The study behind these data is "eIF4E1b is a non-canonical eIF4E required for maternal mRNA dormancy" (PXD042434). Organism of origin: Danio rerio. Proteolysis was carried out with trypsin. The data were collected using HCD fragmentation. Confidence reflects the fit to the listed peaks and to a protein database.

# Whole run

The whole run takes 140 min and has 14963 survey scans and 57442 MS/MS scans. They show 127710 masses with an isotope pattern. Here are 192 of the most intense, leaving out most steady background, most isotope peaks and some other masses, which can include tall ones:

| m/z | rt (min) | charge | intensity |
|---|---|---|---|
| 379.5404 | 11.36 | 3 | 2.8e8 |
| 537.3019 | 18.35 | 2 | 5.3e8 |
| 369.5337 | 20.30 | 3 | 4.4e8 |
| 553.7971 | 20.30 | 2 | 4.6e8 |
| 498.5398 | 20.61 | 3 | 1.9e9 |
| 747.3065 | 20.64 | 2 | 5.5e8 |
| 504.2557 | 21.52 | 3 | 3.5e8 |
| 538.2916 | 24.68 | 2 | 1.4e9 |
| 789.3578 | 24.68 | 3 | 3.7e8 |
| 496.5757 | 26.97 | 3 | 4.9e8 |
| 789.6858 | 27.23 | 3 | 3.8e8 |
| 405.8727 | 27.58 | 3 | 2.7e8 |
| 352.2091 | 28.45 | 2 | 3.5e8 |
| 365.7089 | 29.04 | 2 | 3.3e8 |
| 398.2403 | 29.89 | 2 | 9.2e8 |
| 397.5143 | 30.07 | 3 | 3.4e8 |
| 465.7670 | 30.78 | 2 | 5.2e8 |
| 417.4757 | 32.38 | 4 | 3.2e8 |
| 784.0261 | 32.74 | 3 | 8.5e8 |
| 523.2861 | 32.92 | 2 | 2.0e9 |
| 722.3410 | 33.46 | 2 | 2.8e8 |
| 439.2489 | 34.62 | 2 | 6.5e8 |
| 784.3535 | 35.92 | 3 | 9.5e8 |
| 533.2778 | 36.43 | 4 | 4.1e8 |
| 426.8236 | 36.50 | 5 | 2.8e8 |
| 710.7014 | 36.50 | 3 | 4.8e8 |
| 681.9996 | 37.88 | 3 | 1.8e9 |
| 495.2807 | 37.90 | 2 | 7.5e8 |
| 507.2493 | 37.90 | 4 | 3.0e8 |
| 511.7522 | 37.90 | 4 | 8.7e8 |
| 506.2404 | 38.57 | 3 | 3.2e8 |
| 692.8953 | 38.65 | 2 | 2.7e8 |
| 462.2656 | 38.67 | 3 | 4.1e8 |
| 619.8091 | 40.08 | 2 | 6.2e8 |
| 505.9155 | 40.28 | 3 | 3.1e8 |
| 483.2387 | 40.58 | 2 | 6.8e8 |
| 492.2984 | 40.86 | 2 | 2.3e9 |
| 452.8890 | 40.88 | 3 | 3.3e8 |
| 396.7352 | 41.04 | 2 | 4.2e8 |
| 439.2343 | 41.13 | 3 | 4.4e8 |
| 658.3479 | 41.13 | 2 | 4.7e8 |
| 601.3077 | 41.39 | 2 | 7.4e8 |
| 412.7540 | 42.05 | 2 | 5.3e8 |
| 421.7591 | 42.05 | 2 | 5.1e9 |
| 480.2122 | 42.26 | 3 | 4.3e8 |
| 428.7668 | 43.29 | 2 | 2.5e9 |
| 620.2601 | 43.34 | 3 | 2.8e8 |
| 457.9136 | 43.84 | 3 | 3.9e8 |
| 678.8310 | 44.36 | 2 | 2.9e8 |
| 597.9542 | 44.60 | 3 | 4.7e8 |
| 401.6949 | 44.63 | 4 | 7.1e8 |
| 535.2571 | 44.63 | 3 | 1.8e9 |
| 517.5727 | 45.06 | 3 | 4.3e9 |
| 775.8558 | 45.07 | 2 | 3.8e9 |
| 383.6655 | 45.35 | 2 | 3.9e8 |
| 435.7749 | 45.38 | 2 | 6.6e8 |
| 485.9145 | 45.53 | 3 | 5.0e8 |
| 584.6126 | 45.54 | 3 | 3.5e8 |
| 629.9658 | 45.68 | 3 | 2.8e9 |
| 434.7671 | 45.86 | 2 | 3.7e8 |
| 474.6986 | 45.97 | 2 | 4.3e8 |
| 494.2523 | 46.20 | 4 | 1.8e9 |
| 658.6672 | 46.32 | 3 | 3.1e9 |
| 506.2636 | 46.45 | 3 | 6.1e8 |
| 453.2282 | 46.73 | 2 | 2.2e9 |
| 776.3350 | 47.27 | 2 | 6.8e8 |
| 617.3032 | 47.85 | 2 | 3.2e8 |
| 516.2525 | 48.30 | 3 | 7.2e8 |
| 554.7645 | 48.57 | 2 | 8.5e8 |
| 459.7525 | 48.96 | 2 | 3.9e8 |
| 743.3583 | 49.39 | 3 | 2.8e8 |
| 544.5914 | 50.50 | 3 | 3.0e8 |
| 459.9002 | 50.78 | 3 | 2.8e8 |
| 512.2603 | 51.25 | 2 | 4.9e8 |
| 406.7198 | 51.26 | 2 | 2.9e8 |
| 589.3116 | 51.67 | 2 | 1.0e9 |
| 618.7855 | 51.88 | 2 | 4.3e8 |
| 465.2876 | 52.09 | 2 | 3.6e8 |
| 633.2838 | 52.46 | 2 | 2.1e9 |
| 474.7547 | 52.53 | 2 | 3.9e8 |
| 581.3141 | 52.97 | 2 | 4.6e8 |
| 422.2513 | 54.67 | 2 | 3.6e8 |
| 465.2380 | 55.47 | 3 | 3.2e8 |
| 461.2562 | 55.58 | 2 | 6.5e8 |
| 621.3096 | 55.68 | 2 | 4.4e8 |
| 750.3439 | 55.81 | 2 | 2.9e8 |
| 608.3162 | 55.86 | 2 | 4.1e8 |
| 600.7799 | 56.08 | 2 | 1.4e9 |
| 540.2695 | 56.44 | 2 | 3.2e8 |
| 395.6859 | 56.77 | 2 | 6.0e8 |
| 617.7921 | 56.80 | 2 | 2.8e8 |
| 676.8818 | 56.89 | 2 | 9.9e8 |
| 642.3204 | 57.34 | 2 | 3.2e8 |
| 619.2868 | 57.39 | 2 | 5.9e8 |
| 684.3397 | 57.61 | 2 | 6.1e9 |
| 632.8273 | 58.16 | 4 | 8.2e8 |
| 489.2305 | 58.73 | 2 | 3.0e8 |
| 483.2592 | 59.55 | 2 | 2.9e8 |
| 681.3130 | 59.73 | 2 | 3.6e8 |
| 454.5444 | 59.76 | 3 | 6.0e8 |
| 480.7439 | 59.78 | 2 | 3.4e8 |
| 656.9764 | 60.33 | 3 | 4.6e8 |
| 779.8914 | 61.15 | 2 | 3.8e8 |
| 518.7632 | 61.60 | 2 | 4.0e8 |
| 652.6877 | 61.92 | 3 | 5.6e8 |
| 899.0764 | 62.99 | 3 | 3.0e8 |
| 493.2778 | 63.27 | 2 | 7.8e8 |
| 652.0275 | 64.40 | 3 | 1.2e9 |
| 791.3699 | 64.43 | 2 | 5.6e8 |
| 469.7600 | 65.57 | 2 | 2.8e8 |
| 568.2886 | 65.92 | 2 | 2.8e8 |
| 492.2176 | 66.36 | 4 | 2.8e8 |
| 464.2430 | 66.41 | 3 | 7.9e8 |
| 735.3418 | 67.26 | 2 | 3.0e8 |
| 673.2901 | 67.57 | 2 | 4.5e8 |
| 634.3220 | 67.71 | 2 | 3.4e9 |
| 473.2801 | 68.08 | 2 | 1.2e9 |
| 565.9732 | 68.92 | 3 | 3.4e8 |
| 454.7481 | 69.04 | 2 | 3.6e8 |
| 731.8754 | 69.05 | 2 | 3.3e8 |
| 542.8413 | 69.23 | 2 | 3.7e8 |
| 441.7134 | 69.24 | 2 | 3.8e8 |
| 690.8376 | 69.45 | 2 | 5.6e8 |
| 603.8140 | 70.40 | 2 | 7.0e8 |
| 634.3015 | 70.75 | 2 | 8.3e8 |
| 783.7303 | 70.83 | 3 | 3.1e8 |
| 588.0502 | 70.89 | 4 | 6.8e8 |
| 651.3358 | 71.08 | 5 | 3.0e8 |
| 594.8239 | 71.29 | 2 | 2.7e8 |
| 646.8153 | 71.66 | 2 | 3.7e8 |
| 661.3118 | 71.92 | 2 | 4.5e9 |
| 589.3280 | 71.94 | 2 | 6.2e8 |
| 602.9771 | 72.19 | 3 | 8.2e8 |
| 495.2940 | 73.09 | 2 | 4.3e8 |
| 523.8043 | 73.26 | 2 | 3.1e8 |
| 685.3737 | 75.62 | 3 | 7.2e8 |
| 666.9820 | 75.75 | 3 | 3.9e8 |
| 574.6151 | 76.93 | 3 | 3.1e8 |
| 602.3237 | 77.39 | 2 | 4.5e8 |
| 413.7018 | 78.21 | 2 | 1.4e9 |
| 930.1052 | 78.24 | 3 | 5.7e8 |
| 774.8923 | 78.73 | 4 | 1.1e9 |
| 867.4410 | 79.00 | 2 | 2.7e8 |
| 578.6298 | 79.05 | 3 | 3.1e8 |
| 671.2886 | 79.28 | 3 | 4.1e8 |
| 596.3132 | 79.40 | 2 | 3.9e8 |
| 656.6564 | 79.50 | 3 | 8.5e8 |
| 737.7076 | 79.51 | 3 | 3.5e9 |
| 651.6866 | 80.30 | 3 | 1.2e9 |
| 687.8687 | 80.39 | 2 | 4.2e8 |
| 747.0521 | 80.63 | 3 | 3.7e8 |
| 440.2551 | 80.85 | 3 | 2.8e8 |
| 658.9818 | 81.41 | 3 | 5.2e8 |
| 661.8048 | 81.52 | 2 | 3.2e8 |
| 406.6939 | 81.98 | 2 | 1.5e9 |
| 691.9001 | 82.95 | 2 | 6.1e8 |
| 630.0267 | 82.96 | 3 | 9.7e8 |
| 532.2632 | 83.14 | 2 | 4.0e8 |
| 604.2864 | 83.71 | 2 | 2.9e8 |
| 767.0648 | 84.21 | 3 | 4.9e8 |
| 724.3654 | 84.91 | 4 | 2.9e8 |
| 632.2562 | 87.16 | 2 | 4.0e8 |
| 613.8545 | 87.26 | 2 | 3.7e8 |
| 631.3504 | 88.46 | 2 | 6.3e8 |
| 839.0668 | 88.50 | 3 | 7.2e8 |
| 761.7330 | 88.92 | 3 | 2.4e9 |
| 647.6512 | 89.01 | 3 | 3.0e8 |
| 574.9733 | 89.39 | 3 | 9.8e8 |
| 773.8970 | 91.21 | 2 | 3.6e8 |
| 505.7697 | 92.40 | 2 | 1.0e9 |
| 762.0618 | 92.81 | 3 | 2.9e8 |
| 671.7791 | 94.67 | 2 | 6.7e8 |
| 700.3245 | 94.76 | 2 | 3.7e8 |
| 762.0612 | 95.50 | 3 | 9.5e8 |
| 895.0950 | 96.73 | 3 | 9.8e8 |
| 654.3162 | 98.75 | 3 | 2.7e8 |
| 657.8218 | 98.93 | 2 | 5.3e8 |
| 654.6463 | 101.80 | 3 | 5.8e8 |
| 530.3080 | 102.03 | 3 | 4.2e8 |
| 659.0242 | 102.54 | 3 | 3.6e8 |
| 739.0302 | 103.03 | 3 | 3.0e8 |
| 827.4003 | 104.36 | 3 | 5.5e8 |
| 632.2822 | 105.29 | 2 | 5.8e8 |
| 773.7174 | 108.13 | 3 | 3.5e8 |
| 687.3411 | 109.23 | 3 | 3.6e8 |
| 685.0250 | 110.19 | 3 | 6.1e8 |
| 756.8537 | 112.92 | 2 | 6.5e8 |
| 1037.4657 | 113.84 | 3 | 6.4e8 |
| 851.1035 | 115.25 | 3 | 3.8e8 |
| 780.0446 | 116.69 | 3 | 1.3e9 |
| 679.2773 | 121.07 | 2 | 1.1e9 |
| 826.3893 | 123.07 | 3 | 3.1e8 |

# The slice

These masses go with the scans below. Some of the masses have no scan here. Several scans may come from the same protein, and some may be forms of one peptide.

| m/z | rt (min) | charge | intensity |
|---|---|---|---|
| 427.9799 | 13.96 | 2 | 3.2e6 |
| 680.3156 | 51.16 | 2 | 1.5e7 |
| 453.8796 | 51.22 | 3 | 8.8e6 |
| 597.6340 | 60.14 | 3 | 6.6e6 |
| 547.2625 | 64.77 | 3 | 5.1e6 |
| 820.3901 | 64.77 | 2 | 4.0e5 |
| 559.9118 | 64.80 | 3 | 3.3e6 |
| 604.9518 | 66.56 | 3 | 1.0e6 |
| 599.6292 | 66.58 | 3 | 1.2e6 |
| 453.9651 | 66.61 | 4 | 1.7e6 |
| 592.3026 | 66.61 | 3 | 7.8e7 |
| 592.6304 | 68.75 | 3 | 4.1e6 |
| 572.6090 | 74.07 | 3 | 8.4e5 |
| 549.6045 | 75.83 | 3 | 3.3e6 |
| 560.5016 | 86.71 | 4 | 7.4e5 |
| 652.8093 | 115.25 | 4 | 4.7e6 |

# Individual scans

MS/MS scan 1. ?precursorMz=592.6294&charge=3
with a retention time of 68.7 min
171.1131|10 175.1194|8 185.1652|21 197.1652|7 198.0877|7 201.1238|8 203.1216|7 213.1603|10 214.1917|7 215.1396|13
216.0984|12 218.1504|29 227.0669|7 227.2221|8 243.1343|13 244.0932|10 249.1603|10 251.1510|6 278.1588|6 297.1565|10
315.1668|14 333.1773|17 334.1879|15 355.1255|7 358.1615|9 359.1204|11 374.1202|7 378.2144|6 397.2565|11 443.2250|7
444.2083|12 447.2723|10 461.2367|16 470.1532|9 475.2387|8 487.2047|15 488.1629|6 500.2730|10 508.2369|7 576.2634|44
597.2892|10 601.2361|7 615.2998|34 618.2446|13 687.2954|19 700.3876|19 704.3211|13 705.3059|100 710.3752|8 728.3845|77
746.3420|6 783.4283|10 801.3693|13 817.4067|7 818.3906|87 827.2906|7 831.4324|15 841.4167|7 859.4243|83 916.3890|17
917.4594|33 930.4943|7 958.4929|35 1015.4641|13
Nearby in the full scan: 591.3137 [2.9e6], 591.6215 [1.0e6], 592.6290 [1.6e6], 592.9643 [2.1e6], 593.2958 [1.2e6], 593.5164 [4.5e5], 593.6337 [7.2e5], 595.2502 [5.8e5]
Assignment: KIEEDLMVIEDQN[Deamidated]AK (0.95)
From: Myosin-9a isoform X1 (myh9a, A0A8M2BD16)
Peak identities:
| m/z | ion |
|---|---|
| 218.1504 | y(2) |
| 333.1773 | y(3) |
| 461.2367 | y(4) |
| 576.2634 | y(5) |
| 705.3059 | y(6) |
| 818.3906 | y(7) |
| 917.4594 | y(8) |
| 500.2730 | b(4) |
| 615.2998 | b(5) |
| 728.3845 | b(6) |
| 859.4243 | b(7) |
| 958.4929 | b(8) |
| 201.1238 | y(2)-NH3 |
| 315.1668 | y(3)-H2O |
| 443.2250 | y(4)-H2O |
| 444.2083 | y(4)-NH3 |
| 687.2954 | y(6)-H2O |
| 801.3693 | y(7)-NH3 |
| 597.2892 | b(5)-H2O |
| 710.3752 | b(6)-H2O |
| 841.4167 | b(7)-H2O |
| 214.1917 | a(2) |
| 700.3876 | a(6) |
| 831.4324 | a(7) |
| 930.4943 | a(8) |
| 185.1652 | int VI-CO |
| 213.1603 | int VI |
| 215.1396 | int IE-CO |
| 216.0984 | int DQ-CO |
| 243.1343 | int IE |
| 244.0932 | int DQ |
| 358.1615 | int EDL |
| 359.1204 | int DQN[Deamidated] |
| 374.1202 | int EED |
| 487.2047 | int IEED |
| 488.1629 | int EDQN[Deamidated] |

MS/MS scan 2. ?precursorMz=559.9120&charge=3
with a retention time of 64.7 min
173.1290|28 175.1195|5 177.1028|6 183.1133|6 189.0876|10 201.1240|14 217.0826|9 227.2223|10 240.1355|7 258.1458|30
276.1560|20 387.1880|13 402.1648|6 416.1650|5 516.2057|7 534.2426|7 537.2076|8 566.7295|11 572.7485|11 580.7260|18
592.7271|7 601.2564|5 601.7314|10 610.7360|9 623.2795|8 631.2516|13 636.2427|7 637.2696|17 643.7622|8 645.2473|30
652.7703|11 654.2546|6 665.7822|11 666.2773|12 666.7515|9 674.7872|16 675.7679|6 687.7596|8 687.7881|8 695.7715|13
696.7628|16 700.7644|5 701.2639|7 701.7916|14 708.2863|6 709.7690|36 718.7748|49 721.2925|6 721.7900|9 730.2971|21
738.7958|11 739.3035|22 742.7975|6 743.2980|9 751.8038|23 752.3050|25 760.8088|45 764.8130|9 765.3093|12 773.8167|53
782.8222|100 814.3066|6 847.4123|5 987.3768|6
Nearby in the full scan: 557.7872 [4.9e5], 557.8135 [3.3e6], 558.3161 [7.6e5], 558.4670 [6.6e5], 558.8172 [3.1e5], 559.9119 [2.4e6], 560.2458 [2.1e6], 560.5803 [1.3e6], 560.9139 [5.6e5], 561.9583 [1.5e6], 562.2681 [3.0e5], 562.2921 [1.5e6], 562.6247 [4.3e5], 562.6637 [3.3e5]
Assignment: no reliable match

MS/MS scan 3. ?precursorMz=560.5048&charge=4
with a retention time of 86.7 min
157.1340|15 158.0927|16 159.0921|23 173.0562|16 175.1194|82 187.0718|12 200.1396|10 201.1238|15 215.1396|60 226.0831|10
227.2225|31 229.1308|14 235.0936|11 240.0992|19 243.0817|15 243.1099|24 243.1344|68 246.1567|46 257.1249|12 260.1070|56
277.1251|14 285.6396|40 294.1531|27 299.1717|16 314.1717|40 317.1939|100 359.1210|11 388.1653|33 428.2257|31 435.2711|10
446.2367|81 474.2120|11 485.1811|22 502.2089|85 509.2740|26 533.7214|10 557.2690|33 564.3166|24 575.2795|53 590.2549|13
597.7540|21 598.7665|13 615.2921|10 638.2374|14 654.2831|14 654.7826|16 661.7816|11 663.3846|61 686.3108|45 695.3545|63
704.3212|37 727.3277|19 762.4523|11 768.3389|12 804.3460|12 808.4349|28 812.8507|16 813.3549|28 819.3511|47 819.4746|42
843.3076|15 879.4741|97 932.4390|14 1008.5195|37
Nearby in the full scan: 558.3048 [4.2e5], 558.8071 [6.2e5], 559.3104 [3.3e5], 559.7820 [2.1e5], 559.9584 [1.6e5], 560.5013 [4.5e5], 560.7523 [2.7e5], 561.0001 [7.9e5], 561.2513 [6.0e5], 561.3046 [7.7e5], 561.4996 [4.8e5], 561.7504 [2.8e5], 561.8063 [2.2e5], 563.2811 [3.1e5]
Assignment: MQQNIGDLEQQLDEEEAAR and a sodium ion in place of a proton (+21.982 Da), position not fixed by the fragments (0.90)
From: Myosin-9a isoform X1 (myh9a, A0A8M2BD16)
Peak identities:
| m/z | ion |
|---|---|
| 175.1194 | y(1) |
| 246.1567 | y(2) |
| 317.1939 | y(3) |
| 446.2367 | y(4) |
| 575.2795 | y(5) |
| 704.3212 | y(6) |
| 819.3511 | y(7) |
| 932.4390 | y(8) |
| 812.8507 | y(14)^2 |
| 260.1070 | b(2) |
| 388.1653 | b(3) |
| 502.2089 | b(4) |
| 615.2921 | b(5) |
| 158.0927 | y(1)-NH3 |
| 229.1308 | y(2)-NH3 |
| 428.2257 | y(4)-H2O |
| 557.2690 | y(5)-H2O |
| 686.3108 | y(6)-H2O |
| 661.7816 | y(11)-NH3^2 |
| 804.3460 | y(14)-NH3^2 |
| 243.0817 | b(2)-NH3 |
| 485.1811 | b(4)-NH3 |
| 474.2120 | a(4) |
| 173.0562 | int GD |
| 243.1099 | int QN |
| 257.1249 | int QQ |
| 813.3549 | y(14)^2 M+1 |

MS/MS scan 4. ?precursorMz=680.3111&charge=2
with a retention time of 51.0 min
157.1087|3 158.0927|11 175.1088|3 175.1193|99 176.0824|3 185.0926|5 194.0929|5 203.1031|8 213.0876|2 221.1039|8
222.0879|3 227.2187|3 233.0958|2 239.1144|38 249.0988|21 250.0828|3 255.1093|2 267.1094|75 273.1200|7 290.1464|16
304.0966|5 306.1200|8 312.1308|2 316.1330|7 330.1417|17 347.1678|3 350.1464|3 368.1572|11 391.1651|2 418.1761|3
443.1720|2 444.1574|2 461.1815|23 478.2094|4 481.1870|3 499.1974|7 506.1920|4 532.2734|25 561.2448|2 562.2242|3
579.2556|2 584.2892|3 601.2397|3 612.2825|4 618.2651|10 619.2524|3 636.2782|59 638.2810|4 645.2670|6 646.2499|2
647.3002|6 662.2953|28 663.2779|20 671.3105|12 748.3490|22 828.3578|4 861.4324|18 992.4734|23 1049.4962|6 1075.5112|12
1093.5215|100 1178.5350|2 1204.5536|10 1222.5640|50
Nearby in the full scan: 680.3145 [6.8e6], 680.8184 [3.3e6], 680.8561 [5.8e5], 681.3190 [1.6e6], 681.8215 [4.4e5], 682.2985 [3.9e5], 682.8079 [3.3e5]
Assignment: HETMITDLEDR (0.90)
From: Myosin-9a isoform X1 (myh9a, A0A8M2BD16)
Peak identities:
| m/z | ion |
|---|---|
| 175.1193 | y(1) |
| 290.1464 | y(2) |
| 532.2734 | y(4) |
| 647.3002 | y(5) |
| 748.3490 | y(6) |
| 861.4324 | y(7) |
| 992.4734 | y(8) |
| 1093.5215 | y(9) |
| 1222.5640 | y(10) |
| 267.1094 | b(2) |
| 368.1572 | b(3) |
| 499.1974 | b(4) |
| 612.2825 | b(5) |
| 828.3578 | b(7) |
| 157.1087 | y(1)-H2O |
| 158.0927 | y(1)-NH3 |
| 273.1200 | y(2)-NH3 |
| 1075.5112 | y(9)-H2O |
| 1204.5536 | y(10)-H2O |
| 249.0988 | b(2)-H2O |
| 350.1464 | b(3)-H2O |
| 481.1870 | b(4)-H2O |
| 239.1144 | a(2) |
| 584.2892 | a(5) |
| 671.3105 | parent-H2O^2 |
| 233.0958 | int TM |

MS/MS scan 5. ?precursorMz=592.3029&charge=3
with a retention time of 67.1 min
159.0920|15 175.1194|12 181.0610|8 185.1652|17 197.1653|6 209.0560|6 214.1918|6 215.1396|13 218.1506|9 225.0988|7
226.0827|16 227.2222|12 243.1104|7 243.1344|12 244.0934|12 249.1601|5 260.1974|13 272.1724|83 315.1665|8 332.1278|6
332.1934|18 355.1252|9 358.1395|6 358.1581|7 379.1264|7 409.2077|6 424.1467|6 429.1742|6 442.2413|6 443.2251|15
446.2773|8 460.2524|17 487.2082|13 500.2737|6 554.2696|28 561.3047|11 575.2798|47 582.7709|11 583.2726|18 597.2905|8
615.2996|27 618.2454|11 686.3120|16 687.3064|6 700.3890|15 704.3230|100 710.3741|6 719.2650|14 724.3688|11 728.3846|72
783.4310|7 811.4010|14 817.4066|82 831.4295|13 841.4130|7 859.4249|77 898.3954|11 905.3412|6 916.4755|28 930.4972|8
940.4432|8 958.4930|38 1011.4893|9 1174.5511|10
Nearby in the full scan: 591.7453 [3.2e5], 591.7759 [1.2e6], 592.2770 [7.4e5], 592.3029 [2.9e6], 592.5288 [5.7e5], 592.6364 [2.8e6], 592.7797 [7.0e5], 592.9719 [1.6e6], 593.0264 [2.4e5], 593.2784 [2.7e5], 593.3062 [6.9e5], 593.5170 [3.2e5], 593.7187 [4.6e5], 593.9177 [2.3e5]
Relative to scan 1, the neutral mass is about 0.98 Da lighter. Shared peaks include scan 1's b(4), b(5), b(6), b(7), b(8) and y(2). Shifted by that mass: that scan's y(3) to 332.1934, y(4) to 460.2524, y(5) to 575.2798, y(6) to 704.3230, y(7) to 817.4066.
Assignment: KIEEDLMVIEDQNAK (0.99)
From: Myosin-9a isoform X1 (myh9a, A0A8M2BD16)
Peak identities:
| m/z | ion |
|---|---|
| 218.1506 | y(2) |
| 332.1934 | y(3) |
| 460.2524 | y(4) |
| 575.2798 | y(5) |
| 704.3230 | y(6) |
| 817.4066 | y(7) |
| 409.2077 | y(7)^2 |
| 916.4755 | y(8) |
| 500.2737 | b(4) |
| 615.2996 | b(5) |
| 728.3846 | b(6) |
| 859.4249 | b(7) |
| 958.4930 | b(8) |
| 315.1665 | y(3)-NH3 |
| 442.2413 | y(4)-H2O |
| 443.2251 | y(4)-NH3 |
| 686.3120 | y(6)-H2O |
| 597.2905 | b(5)-H2O |
| 710.3741 | b(6)-H2O |
| 841.4130 | b(7)-H2O |
| 214.1918 | a(2) |
| 700.3890 | a(6) |
| 831.4295 | a(7) |
| 930.4972 | a(8) |
| 215.1396 | int IE-CO |
| 243.1104 | int QN |
| 243.1344 | int IE |
| 244.0934 | int DQ |
| 358.1395 | int DQN |
| 429.1742 | int DQNA |
| 487.2082 | int IEED |

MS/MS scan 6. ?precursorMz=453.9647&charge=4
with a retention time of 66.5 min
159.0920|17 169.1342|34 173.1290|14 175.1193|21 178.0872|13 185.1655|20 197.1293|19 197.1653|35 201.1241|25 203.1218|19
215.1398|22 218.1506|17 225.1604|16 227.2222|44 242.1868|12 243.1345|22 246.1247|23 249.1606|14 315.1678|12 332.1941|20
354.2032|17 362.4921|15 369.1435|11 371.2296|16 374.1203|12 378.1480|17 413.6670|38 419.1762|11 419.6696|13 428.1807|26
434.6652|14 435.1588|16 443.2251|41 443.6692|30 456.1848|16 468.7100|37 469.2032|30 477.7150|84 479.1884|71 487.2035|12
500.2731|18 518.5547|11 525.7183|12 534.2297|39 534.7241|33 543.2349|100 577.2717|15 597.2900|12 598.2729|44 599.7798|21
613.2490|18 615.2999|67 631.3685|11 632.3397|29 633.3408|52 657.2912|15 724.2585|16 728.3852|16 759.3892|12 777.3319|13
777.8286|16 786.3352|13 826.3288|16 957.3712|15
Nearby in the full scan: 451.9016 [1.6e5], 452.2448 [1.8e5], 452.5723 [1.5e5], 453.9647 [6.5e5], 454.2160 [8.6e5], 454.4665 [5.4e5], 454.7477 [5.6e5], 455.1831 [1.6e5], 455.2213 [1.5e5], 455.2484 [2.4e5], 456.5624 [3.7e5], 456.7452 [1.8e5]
Relative to scan 5, the neutral mass is about 37.94 Da heavier. Shared peaks include that scan's b(4), b(5), b(6), y(2) and y(3). Shifted by that mass, divided by the ion's charge: that scan's y(7)^2 to 428.1807.
Assignment: KIEEDLMVIEDQNAK + a calcium ion in place of two protons (+37.947 Da) (site open) (0.90)
From: Myosin-9a isoform X1 (myh9a, A0A8M2BD16)
Peak identities:
| m/z | ion |
|---|---|
| 218.1506 | y(2) |
| 332.1941 | y(3) |
| 428.1807 | y(7)^2 |
| 477.7150 | y(8)^2 |
| 543.2349 | y(9)^2 |
| 599.7798 | y(10)^2 |
| 657.2912 | y(11)^2 |
| 786.3352 | y(13)^2 |
| 242.1868 | b(2) |
| 371.2296 | b(3) |
| 500.2731 | b(4) |
| 615.2999 | b(5) |
| 728.3852 | b(6) |
| 201.1241 | y(2)-NH3 |
| 315.1678 | y(3)-NH3 |
| 443.2251 | y(4)-NH3 |
| 724.2585 | y(6)-H2O |
| 419.1762 | y(7)-H2O^2 |
| 419.6696 | y(7)-NH3^2 |
| 468.7100 | y(8)-H2O^2 |
| 469.2032 | y(8)-NH3^2 |
| 534.2297 | y(9)-H2O^2 |
| 534.7241 | y(9)-NH3^2 |
| 777.3319 | y(13)-H2O^2 |
| 225.1604 | b(2)-NH3 |
| 354.2032 | b(3)-NH3 |
| 597.2900 | b(5)-H2O |
| 598.2729 | b(5)-NH3 |
| 215.1398 | int IE-CO |
| 243.1345 | int IE |
| 374.1203 | int EED |
| 487.2035 | int IEED |
| 777.8286 | y(13)-H2O^2 M+1 |

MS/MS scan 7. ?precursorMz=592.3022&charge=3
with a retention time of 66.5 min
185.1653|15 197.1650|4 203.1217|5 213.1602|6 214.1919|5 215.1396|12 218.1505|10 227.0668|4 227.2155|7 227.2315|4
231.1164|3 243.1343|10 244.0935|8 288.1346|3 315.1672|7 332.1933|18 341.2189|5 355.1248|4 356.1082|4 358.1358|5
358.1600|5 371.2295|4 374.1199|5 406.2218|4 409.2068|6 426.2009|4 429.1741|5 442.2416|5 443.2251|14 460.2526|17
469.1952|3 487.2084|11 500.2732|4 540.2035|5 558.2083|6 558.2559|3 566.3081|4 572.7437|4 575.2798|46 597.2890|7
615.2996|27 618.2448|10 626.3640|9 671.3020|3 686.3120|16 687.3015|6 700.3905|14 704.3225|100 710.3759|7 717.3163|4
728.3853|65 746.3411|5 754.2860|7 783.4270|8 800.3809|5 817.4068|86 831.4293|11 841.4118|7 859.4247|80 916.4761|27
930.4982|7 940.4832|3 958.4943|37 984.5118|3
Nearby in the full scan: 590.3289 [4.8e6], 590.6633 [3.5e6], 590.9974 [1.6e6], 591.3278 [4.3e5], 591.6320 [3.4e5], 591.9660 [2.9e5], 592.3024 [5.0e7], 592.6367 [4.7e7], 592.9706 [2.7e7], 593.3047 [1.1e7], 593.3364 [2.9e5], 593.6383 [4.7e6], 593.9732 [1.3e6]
The same precursor as scan 5. Recurring here: that scan's y(2), y(3), y(4), y(5), y(6), y(7), y(7)^2 and y(8).
Assignment: KIEEDLMVIEDQNAK (0.99)
From: Myosin-9a isoform X1 (myh9a, A0A8M2BD16)
Peak identities:
| m/z | ion |
|---|---|
| 218.1505 | y(2) |
| 332.1933 | y(3) |
| 460.2526 | y(4) |
| 575.2798 | y(5) |
| 704.3225 | y(6) |
| 817.4068 | y(7) |
| 409.2068 | y(7)^2 |
| 916.4761 | y(8) |
| 371.2295 | b(3) |
| 500.2732 | b(4) |
| 615.2996 | b(5) |
| 728.3853 | b(6) |
| 859.4247 | b(7) |
| 958.4943 | b(8) |
| 315.1672 | y(3)-NH3 |
| 442.2416 | y(4)-H2O |
| 443.2251 | y(4)-NH3 |
| 558.2559 | y(5)-NH3 |
| 686.3120 | y(6)-H2O |
| 687.3015 | y(6)-NH3 |
| 800.3809 | y(7)-NH3 |
| 597.2890 | b(5)-H2O |
| 710.3759 | b(6)-H2O |
| 841.4118 | b(7)-H2O |
| 940.4832 | b(8)-H2O |
| 214.1919 | a(2) |
| 700.3905 | a(6) |
| 831.4293 | a(7) |
| 930.4982 | a(8) |
| 185.1653 | int VI-CO |
| 203.1217 | int MV-CO |
| 213.1602 | int VI |
| 215.1396 | int IE-CO |
| 231.1164 | int MV |
| 243.1343 | int IE |
| 244.0935 | int DQ |
| 356.1082 | int EED-H2O |
| 358.1358 | int DQN |
| 358.1600 | int EDL |
| 374.1199 | int EED |
| 429.1741 | int DQNA |
| 487.2084 | int IEED |

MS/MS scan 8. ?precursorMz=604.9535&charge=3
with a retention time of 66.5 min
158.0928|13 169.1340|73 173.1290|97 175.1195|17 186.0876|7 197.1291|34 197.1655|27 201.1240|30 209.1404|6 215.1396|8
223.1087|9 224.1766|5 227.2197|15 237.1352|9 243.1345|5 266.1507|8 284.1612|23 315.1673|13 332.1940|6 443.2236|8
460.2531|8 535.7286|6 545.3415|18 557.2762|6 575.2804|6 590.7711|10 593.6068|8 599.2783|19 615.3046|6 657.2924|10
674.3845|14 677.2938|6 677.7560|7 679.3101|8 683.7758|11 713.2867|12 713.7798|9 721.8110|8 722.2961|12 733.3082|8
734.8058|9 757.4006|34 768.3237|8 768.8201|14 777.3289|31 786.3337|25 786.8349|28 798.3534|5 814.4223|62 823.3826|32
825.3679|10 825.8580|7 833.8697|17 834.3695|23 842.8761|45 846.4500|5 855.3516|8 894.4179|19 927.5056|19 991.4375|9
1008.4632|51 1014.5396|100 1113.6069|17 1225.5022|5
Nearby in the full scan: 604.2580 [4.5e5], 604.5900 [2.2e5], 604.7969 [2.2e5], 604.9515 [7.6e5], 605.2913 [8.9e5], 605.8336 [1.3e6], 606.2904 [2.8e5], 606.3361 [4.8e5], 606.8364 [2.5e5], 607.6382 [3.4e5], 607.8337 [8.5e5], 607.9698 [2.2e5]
Against scan 5, this peptide measures about 37.95 Da heavier. Recurring here: that scan's b(5), y(3), y(4) and y(5). Moved by the same mass: scan 5's y(7) to 855.3516.
Assignment: KIEEDLMVIEDQNAK plus a potassium ion in place of a proton (+37.956 Da), site not determined (0.90)
From: Myosin-9a isoform X1 (myh9a, A0A8M2BD16)
Peak identities:
| m/z | ion |
|---|---|
| 332.1940 | y(3) |
| 460.2531 | y(4) |
| 575.2804 | y(5) |
| 855.3516 | y(7) |
| 657.2924 | y(11)^2 |
| 721.8110 | y(12)^2 |
| 786.3337 | y(13)^2 |
| 842.8761 | y(14)^2 |
| 615.3046 | b(5) |
| 677.2938 | b(11)^2 |
| 798.3534 | b(13)^2 |
| 833.8697 | b(14)^2 |
| 201.1240 | y(2)-NH3 |
| 315.1673 | y(3)-NH3 |
| 443.2236 | y(4)-NH3 |
| 557.2762 | y(5)-H2O |
| 590.7711 | y(10)-H2O^2 |
| 777.3289 | y(13)-H2O^2 |
| 834.3695 | y(14)-NH3^2 |
| 224.1766 | b(2)-H2O |
| 825.3679 | b(14)-NH3^2 |
| 599.2783 | parent-NH3^3 |
| 786.8349 | y(13)^2 M+1 |

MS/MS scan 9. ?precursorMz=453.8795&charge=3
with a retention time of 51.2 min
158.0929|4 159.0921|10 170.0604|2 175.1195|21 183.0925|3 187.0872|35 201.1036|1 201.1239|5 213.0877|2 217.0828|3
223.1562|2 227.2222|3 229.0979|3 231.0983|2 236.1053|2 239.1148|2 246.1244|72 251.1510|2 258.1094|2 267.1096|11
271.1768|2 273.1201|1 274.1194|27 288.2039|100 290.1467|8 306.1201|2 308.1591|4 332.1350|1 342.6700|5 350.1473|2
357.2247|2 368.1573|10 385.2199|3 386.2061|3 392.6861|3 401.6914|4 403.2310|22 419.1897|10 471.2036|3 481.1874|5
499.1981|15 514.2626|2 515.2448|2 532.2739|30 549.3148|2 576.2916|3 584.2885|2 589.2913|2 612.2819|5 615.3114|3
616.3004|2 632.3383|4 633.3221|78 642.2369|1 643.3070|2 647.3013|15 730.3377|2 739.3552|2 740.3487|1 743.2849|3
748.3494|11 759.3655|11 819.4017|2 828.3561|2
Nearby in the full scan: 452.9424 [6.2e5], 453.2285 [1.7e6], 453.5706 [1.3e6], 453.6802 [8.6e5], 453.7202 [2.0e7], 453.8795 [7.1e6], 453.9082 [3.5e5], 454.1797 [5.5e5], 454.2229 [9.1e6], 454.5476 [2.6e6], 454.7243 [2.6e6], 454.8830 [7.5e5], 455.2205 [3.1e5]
Same neutral mass as scan 4, at another charge and at about the same time. The peaks in common include scan 4's b(4), b(5), b(7), y(1), y(2), y(4), y(5) and y(6).
Assignment: HETMITDLEDR (0.99)
From: Myosin-9a isoform X1 (myh9a, A0A8M2BD16)
Peak identities:
| m/z | ion |
|---|---|
| 175.1195 | y(1) |
| 290.1467 | y(2) |
| 419.1897 | y(3) |
| 532.2739 | y(4) |
| 647.3013 | y(5) |
| 748.3494 | y(6) |
| 267.1096 | b(2) |
| 368.1573 | b(3) |
| 499.1981 | b(4) |
| 612.2819 | b(5) |
| 828.3561 | b(7) |
| 158.0929 | y(1)-NH3 |
| 273.1201 | y(2)-NH3 |
| 514.2626 | y(4)-H2O |
| 515.2448 | y(4)-NH3 |
| 730.3377 | y(6)-H2O |
| 350.1473 | b(3)-H2O |
| 481.1874 | b(4)-H2O |
| 239.1148 | a(2) |
| 471.2036 | a(4) |
| 584.2885 | a(5) |

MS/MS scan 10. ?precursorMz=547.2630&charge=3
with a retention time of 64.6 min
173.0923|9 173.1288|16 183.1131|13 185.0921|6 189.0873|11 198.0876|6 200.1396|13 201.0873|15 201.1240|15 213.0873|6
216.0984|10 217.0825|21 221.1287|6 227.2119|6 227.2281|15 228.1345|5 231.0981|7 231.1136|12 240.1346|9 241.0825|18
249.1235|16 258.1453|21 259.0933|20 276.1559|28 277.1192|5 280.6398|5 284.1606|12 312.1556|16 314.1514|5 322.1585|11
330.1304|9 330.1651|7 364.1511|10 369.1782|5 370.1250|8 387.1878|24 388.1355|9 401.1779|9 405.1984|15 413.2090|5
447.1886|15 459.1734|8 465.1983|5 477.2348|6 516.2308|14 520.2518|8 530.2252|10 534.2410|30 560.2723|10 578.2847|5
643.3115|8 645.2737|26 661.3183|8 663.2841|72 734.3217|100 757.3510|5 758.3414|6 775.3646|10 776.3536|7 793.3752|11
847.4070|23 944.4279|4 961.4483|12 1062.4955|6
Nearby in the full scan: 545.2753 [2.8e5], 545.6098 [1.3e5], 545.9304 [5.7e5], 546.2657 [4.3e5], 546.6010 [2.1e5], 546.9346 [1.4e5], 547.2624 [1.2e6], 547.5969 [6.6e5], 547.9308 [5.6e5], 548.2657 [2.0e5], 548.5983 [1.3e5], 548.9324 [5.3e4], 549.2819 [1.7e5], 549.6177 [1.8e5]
Assignment: ISEFTTNLAEEEEK (0.99)
From: Myosin-9a isoform X1 (myh9a, A0A8M2BD16)
Peak identities:
| m/z | ion |
|---|---|
| 276.1559 | y(2) |
| 405.1984 | y(3) |
| 534.2410 | y(4) |
| 663.2841 | y(5) |
| 734.3217 | y(6) |
| 847.4070 | y(7) |
| 961.4483 | y(8) |
| 1062.4955 | y(9) |
| 201.1240 | b(2) |
| 330.1651 | b(3) |
| 477.2348 | b(4) |
| 578.2847 | b(5) |
| 793.3752 | b(7) |
| 258.1453 | y(2)-H2O |
| 387.1878 | y(3)-H2O |
| 516.2308 | y(4)-H2O |
| 645.2737 | y(5)-H2O |
| 944.4279 | y(8)-NH3 |
| 183.1131 | b(2)-H2O |
| 312.1556 | b(3)-H2O |
| 560.2723 | b(5)-H2O |
| 661.3183 | b(6)-H2O |
| 775.3646 | b(7)-H2O |
| 776.3536 | b(7)-NH3 |
| 173.1288 | a(2) |
| 173.0923 | int AE-CO |
| 189.0873 | int SE-CO |
| 198.0876 | int TN-H2O |
| 200.1396 | int NL-CO |
| 201.0873 | int AE |
| 216.0984 | int TN |
| 217.0825 | int SE |
| 221.1287 | int FT-CO |
| 228.1345 | int NL |
| 231.0981 | int EE-CO |
| 231.1136 | int FT-H2O |
| 241.0825 | int EE-H2O |
| 249.1235 | int FT |
| 259.0933 | int EE |
| 277.1192 | int EF |
| 330.1304 | int AEE |
| 364.1511 | int SEF |
| 370.1250 | int EEE-H2O |
| 388.1355 | int EEE |
| 459.1734 | int AEEE |
| 465.1983 | int SEFT |

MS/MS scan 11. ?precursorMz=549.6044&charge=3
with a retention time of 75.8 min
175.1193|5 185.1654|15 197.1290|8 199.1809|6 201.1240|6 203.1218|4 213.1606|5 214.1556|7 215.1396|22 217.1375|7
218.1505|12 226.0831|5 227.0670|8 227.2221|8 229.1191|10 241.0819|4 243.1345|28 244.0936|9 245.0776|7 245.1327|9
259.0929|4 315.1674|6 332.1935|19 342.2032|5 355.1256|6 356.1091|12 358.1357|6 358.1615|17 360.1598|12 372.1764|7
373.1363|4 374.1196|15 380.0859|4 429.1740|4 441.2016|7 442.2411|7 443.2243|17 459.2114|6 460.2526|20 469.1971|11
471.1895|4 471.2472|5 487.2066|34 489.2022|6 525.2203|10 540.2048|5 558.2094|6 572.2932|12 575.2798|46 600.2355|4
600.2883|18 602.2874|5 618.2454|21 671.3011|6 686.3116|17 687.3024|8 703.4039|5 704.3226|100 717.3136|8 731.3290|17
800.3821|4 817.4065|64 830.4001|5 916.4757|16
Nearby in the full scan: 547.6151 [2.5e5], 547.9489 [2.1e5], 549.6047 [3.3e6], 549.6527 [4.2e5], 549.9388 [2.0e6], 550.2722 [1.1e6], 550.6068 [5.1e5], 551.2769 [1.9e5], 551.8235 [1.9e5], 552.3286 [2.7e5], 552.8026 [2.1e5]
Relative to scan 7, this peptide measures about 128.09 Da lighter. Recurring here: that scan's y(2), y(3), y(4), y(5), y(6), y(7) and y(8). Moved by the same mass: that scan's b(3) to 243.1345 (b(2) here), b(4) to 372.1764 (b(3) here), b(5) to 487.2066 (b(4) here), b(6) to 600.2883 (b(5) here), b(7) to 731.3290 (b(6) here).
Assignment: IEEDLMVIEDQNAK (0.99)
From: Myosin-9a isoform X1 (myh9a, A0A8M2BD16)
Peak identities:
| m/z | ion |
|---|---|
| 218.1505 | y(2) |
| 332.1935 | y(3) |
| 460.2526 | y(4) |
| 575.2798 | y(5) |
| 704.3226 | y(6) |
| 817.4065 | y(7) |
| 916.4757 | y(8) |
| 243.1345 | b(2) |
| 372.1764 | b(3) |
| 487.2066 | b(4) |
| 600.2883 | b(5) |
| 731.3290 | b(6) |
| 830.4001 | b(7) |
| 201.1240 | y(2)-NH3 |
| 315.1674 | y(3)-NH3 |
| 442.2411 | y(4)-H2O |
| 443.2243 | y(4)-NH3 |
| 686.3116 | y(6)-H2O |
| 687.3024 | y(6)-NH3 |
| 800.3821 | y(7)-NH3 |
| 572.2932 | y(10)-NH3^2 |
| 469.1971 | b(4)-H2O |
| 215.1396 | a(2) |
| 459.2114 | a(4) |
| 185.1654 | int VI-CO |
| 213.1606 | int VI |
| 217.1375 | int LM-CO |
| 227.0670 | int ED-H2O |
| 229.1191 | int DL |
| 241.0819 | int EE-H2O |
| 244.0936 | int DQ |
| 245.0776 | int ED |
| 245.1327 | int LM |
| 259.0929 | int EE |
| 342.2032 | int VIE |
| 355.1256 | int EDQ-H2O |
| 356.1091 | int EED-H2O |
| 358.1357 | int DQN |
| 358.1615 | int EDL |
| 360.1598 | int DLM |
| 373.1363 | int EDQ |
| 374.1196 | int EED |
| 429.1740 | int DQNA |
| 489.2022 | int EDLM |

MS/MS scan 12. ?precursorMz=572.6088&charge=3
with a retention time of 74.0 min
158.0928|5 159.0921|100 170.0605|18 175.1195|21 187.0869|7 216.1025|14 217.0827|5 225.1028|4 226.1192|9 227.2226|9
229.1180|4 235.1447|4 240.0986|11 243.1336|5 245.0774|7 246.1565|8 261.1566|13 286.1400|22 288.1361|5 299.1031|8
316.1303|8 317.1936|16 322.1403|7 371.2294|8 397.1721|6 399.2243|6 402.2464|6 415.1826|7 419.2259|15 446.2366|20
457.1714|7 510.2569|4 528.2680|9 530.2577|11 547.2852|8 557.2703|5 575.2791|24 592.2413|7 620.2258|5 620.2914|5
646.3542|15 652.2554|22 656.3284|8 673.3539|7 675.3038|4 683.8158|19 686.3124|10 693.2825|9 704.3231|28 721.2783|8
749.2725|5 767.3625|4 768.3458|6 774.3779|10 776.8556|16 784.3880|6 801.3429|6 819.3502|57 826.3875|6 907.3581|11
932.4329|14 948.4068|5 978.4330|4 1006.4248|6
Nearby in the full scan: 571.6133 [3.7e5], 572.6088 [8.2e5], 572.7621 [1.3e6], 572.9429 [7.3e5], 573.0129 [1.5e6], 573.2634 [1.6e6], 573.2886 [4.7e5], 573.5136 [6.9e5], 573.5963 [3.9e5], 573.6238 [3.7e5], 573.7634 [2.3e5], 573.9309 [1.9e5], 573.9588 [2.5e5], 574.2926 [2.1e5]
Relative to scan 3, the neutral mass is about 523.19 Da lighter. Shared peaks include that scan's y(1), y(2), y(3), y(4), y(5), y(6), y(7) and y(8).
Assignment: IGDLEQQLDEEEAAR (0.99)
From: Myosin-9a isoform X1 (myh9a, A0A8M2BD16)
Peak identities:
| m/z | ion |
|---|---|
| 175.1195 | y(1) |
| 246.1565 | y(2) |
| 317.1936 | y(3) |
| 446.2366 | y(4) |
| 575.2791 | y(5) |
| 704.3231 | y(6) |
| 819.3502 | y(7) |
| 932.4329 | y(8) |
| 286.1400 | b(3) |
| 399.2243 | b(4) |
| 528.2680 | b(5) |
| 656.3284 | b(6) |
| 784.3880 | b(7) |
| 158.0928 | y(1)-NH3 |
| 557.2703 | y(5)-H2O |
| 686.3124 | y(6)-H2O |
| 801.3429 | y(7)-H2O |
| 510.2569 | b(5)-H2O |
| 767.3625 | b(7)-NH3 |
| 371.2294 | a(4) |
| 415.1826 | int GDLE |

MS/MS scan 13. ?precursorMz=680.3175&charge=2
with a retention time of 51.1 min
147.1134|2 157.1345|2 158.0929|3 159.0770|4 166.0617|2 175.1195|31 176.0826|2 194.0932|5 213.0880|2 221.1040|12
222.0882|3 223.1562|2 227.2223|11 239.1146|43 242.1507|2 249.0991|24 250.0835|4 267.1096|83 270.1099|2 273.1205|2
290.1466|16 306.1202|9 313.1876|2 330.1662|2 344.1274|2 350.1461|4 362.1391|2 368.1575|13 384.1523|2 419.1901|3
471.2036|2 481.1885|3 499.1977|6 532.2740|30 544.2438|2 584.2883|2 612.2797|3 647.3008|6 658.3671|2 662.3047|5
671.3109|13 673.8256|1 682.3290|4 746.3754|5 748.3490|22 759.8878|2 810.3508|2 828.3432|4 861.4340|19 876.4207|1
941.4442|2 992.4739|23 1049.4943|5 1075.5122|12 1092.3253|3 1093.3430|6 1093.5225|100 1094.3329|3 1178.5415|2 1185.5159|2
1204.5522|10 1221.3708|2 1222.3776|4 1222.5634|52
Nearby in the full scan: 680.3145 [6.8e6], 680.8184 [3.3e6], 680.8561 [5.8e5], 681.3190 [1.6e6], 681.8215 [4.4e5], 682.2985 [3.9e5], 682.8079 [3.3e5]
Same neutral mass as scan 9, in a different charge state and at about the same time. The peaks in common include scan 9's b(4), b(5), y(1), y(2), y(3), y(4), y(5) and y(6).
Assignment: HETMITDLEDR (0.99)
From: Myosin-9a isoform X1 (myh9a, A0A8M2BD16)
Peak identities:
| m/z | ion |
|---|---|
| 175.1195 | y(1) |
| 290.1466 | y(2) |
| 419.1901 | y(3) |
| 532.2740 | y(4) |
| 647.3008 | y(5) |
| 748.3490 | y(6) |
| 861.4340 | y(7) |
| 992.4739 | y(8) |
| 1093.5225 | y(9) |
| 1222.5634 | y(10) |
| 267.1096 | b(2) |
| 368.1575 | b(3) |
| 499.1977 | b(4) |
| 612.2797 | b(5) |
| 941.4442 | b(8) |
| 1185.5159 | b(10) |
| 158.0929 | y(1)-NH3 |
| 273.1205 | y(2)-NH3 |
| 1075.5122 | y(9)-H2O |
| 1204.5522 | y(10)-H2O |
| 249.0991 | b(2)-H2O |
| 350.1461 | b(3)-H2O |
| 481.1885 | b(4)-H2O |
| 810.3508 | b(7)-H2O |
| 239.1146 | a(2) |
| 471.2036 | a(4) |
| 584.2883 | a(5) |
| 671.3109 | parent-H2O^2 |
| 330.1662 | int ITD |
| 344.1274 | int ETM-H2O |
| 362.1391 | int ETM |

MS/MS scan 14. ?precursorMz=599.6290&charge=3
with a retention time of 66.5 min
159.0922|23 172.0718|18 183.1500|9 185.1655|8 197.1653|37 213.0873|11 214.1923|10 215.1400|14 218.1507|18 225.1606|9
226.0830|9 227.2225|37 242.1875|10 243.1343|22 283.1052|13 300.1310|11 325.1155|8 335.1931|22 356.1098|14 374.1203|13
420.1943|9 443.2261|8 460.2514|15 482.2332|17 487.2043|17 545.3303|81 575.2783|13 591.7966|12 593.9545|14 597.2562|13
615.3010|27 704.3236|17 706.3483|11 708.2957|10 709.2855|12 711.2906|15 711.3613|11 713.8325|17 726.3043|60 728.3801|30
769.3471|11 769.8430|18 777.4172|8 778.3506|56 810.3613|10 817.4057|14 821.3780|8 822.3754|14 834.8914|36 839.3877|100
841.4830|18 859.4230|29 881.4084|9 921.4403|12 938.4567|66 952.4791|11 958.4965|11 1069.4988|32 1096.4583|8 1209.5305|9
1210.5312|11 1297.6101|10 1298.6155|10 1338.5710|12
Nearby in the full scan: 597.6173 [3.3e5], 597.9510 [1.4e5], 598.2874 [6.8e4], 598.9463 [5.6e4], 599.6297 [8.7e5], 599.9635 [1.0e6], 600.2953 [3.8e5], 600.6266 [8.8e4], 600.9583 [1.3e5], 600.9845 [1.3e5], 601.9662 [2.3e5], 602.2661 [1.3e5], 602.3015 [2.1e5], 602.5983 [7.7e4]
Compared with scan 5, the neutral mass is about 21.98 Da heavier. The peaks in common include that scan's b(5), b(6), b(7), b(8), y(2), y(4) and y(5). Moved by the same mass, divided by the ion's charge: that scan's y(6) to 726.3043, y(7) to 839.3877, y(7)^2 to 420.1943, y(8) to 938.4567.
Assignment: KIEEDLMVIEDQNAK, carrying a sodium ion in place of a proton (+21.982 Da) at an undetermined site (0.90)
From: Myosin-9a isoform X1 (myh9a, A0A8M2BD16)
Peak identities:
| m/z | ion |
|---|---|
| 218.1507 | y(2) |
| 460.2514 | y(4) |
| 575.2783 | y(5) |
| 726.3043 | y(6) |
| 839.3877 | y(7) |
| 420.1943 | y(7)^2 |
| 938.4567 | y(8) |
| 1069.4988 | y(9) |
| 591.7966 | y(10)^2 |
| 1297.6101 | y(11) |
| 713.8325 | y(12)^2 |
| 778.3506 | y(13)^2 |
| 834.8914 | y(14)^2 |
| 242.1875 | b(2) |
| 615.3010 | b(5) |
| 728.3801 | b(6) |
| 859.4230 | b(7) |
| 958.4965 | b(8) |
| 443.2261 | y(4)-NH3 |
| 708.2957 | y(6)-H2O |
| 709.2855 | y(6)-NH3 |
| 821.3780 | y(7)-H2O |
| 921.4403 | y(8)-NH3 |
| 769.3471 | y(13)-H2O^2 |
| 769.8430 | y(13)-NH3^2 |
| 225.1606 | b(2)-NH3 |
| 711.3613 | b(6)-NH3 |
| 214.1923 | a(2) |
| 593.9545 | parent-NH3^3 |
| 215.1400 | int IE-CO |
| 243.1343 | int IE |
| 356.1098 | int EED-H2O |
| 374.1203 | int EED |
| 487.2043 | int IEED |
| 1298.6155 | y(11) M+1 |

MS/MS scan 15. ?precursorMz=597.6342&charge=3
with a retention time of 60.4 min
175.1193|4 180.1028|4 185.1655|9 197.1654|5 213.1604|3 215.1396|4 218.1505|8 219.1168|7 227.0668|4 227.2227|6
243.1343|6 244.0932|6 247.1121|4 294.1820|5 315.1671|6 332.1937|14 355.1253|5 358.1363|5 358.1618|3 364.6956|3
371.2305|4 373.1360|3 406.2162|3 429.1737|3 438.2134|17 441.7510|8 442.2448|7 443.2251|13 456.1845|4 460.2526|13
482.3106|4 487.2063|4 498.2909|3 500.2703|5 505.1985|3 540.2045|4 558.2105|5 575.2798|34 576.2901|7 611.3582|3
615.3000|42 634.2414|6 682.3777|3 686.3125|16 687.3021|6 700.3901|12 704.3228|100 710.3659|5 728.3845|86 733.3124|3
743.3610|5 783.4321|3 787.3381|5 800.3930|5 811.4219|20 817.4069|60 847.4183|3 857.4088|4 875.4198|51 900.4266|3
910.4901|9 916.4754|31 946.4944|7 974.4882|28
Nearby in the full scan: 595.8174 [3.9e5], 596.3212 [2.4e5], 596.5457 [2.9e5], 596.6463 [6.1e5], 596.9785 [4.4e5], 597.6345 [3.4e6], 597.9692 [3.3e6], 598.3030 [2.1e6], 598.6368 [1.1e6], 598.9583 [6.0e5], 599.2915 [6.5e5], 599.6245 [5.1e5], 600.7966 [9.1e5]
Compared with scan 5, this peptide measures about 15.99 Da heavier. Recurring here: scan 5's b(6), y(2), y(3), y(4), y(5), y(6), y(7) and y(8). Moved by the same mass: scan 5's b(7) to 875.4198, b(8) to 974.4882.
Assignment: KIEEDLM[Oxidation]VIEDQNAK (0.99)
From: Myosin-9a isoform X1 (myh9a, A0A8M2BD16)
Peak identities:
| m/z | ion |
|---|---|
| 218.1505 | y(2) |
| 332.1937 | y(3) |
| 460.2526 | y(4) |
| 575.2798 | y(5) |
| 704.3228 | y(6) |
| 817.4069 | y(7) |
| 916.4754 | y(8) |
| 371.2305 | b(3) |
| 500.2703 | b(4) |
| 615.3000 | b(5) |
| 728.3845 | b(6) |
| 364.6956 | b(6)^2 |
| 875.4198 | b(7) |
| 438.2134 | b(7)^2 |
| 974.4882 | b(8) |
| 315.1671 | y(3)-NH3 |
| 442.2448 | y(4)-H2O |
| 443.2251 | y(4)-NH3 |
| 686.3125 | y(6)-H2O |
| 687.3021 | y(6)-NH3 |
| 811.4219 | b(7)-CH4SO |
| 857.4088 | b(7)-H2O |
| 910.4901 | b(8)-CH4SO |
| 700.3901 | a(6) |
| 946.4944 | a(8) |
| 185.1655 | int VI-CO |
| 213.1604 | int VI |
| 215.1396 | int IE-CO |
| 219.1168 | int M[Oxidation]V-CO |
| 243.1343 | int IE |
| 244.0932 | int DQ |
| 247.1121 | int M[Oxidation]V |
| 355.1253 | int EDQ-H2O |
| 358.1363 | int DQN |
| 358.1618 | int EDL |
| 373.1360 | int EDQ |
| 429.1737 | int DQNA |
| 487.2063 | int IEED |
| 505.1985 | int EDLM[Oxidation] |

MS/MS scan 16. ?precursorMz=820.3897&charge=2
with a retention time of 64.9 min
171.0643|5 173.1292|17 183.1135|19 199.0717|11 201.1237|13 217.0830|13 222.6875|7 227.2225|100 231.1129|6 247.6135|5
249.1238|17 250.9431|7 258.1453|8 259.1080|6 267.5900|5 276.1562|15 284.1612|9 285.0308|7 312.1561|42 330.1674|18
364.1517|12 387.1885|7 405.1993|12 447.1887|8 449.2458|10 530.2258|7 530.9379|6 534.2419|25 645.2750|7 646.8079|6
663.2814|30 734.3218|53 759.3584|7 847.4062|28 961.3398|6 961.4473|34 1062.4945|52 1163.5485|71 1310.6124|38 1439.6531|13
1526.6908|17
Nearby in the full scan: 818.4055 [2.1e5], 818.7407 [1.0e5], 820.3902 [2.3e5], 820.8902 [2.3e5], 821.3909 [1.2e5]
Same neutral mass as scan 10, at another charge and at about the same time. The peaks in common include scan 10's y(2), y(3), y(4), y(5), y(6), y(7), y(8) and y(9).
Assignment: ISEFTTNLAEEEEK (0.99)
From: Myosin-9a isoform X1 (myh9a, A0A8M2BD16)
Peak identities:
| m/z | ion |
|---|---|
| 276.1562 | y(2) |
| 405.1993 | y(3) |
| 534.2419 | y(4) |
| 663.2814 | y(5) |
| 734.3218 | y(6) |
| 847.4062 | y(7) |
| 961.4473 | y(8) |
| 1062.4945 | y(9) |
| 1163.5485 | y(10) |
| 1310.6124 | y(11) |
| 1439.6531 | y(12) |
| 1526.6908 | y(13) |
| 201.1237 | b(2) |
| 330.1674 | b(3) |
| 258.1453 | y(2)-H2O |
| 387.1885 | y(3)-H2O |
| 645.2750 | y(5)-H2O |
| 646.8079 | y(11)-H2O^2 |
| 183.1135 | b(2)-H2O |
| 312.1561 | b(3)-H2O |
| 173.1292 | a(2) |
| 199.0717 | int SE-H2O |
| 217.0830 | int SE |
| 231.1129 | int FT-H2O |
| 249.1238 | int FT |
| 364.1517 | int SEF |

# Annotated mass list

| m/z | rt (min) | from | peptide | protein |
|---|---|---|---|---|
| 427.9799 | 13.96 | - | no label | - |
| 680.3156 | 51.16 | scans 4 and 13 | HETMITDLEDR | myh9a |
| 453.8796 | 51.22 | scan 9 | HETMITDLEDR | myh9a |
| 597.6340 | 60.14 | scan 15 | KIEEDLM[Oxidation]VIEDQNAK | myh9a |
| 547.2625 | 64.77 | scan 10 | ISEFTTNLAEEEEK | myh9a |
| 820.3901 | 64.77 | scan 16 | ISEFTTNLAEEEEK | myh9a |
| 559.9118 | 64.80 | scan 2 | no label | - |
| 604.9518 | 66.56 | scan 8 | KIEEDLMVIEDQNAK with a potassium ion in place of a proton (+37.956 Da) (unlocalised) | myh9a |
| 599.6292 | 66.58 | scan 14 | KIEEDLMVIEDQNAK plus a sodium ion in place of a proton (+21.982 Da), site not determined | myh9a |
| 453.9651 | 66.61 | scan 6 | KIEEDLMVIEDQNAK and a calcium ion in place of two protons (+37.947 Da), position not fixed by the fragments | myh9a |
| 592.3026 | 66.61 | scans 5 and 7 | KIEEDLMVIEDQNAK | myh9a |
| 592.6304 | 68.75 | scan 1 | KIEEDLMVIEDQN[Deamidated]AK | myh9a |
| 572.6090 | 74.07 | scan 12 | IGDLEQQLDEEEAAR | myh9a |
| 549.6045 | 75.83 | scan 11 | IEEDLMVIEDQNAK | myh9a |
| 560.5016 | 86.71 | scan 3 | MQQNIGDLEQQLDEEEAAR plus a sodium ion in place of a proton (+21.982 Da), site not determined | myh9a |
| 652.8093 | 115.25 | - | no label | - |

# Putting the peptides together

- Scans 1, 3, 4, 5, 6, 7, 8, 9, 10, 11, 12, 13, 14, 15 and 16: 6 peptides of Myosin-9a isoform X1 (myh9a, A0A8M2BD16). These scans cover residues 945-963, 979-993, 1005-1018 and 1029-1039 of its 1961 residues.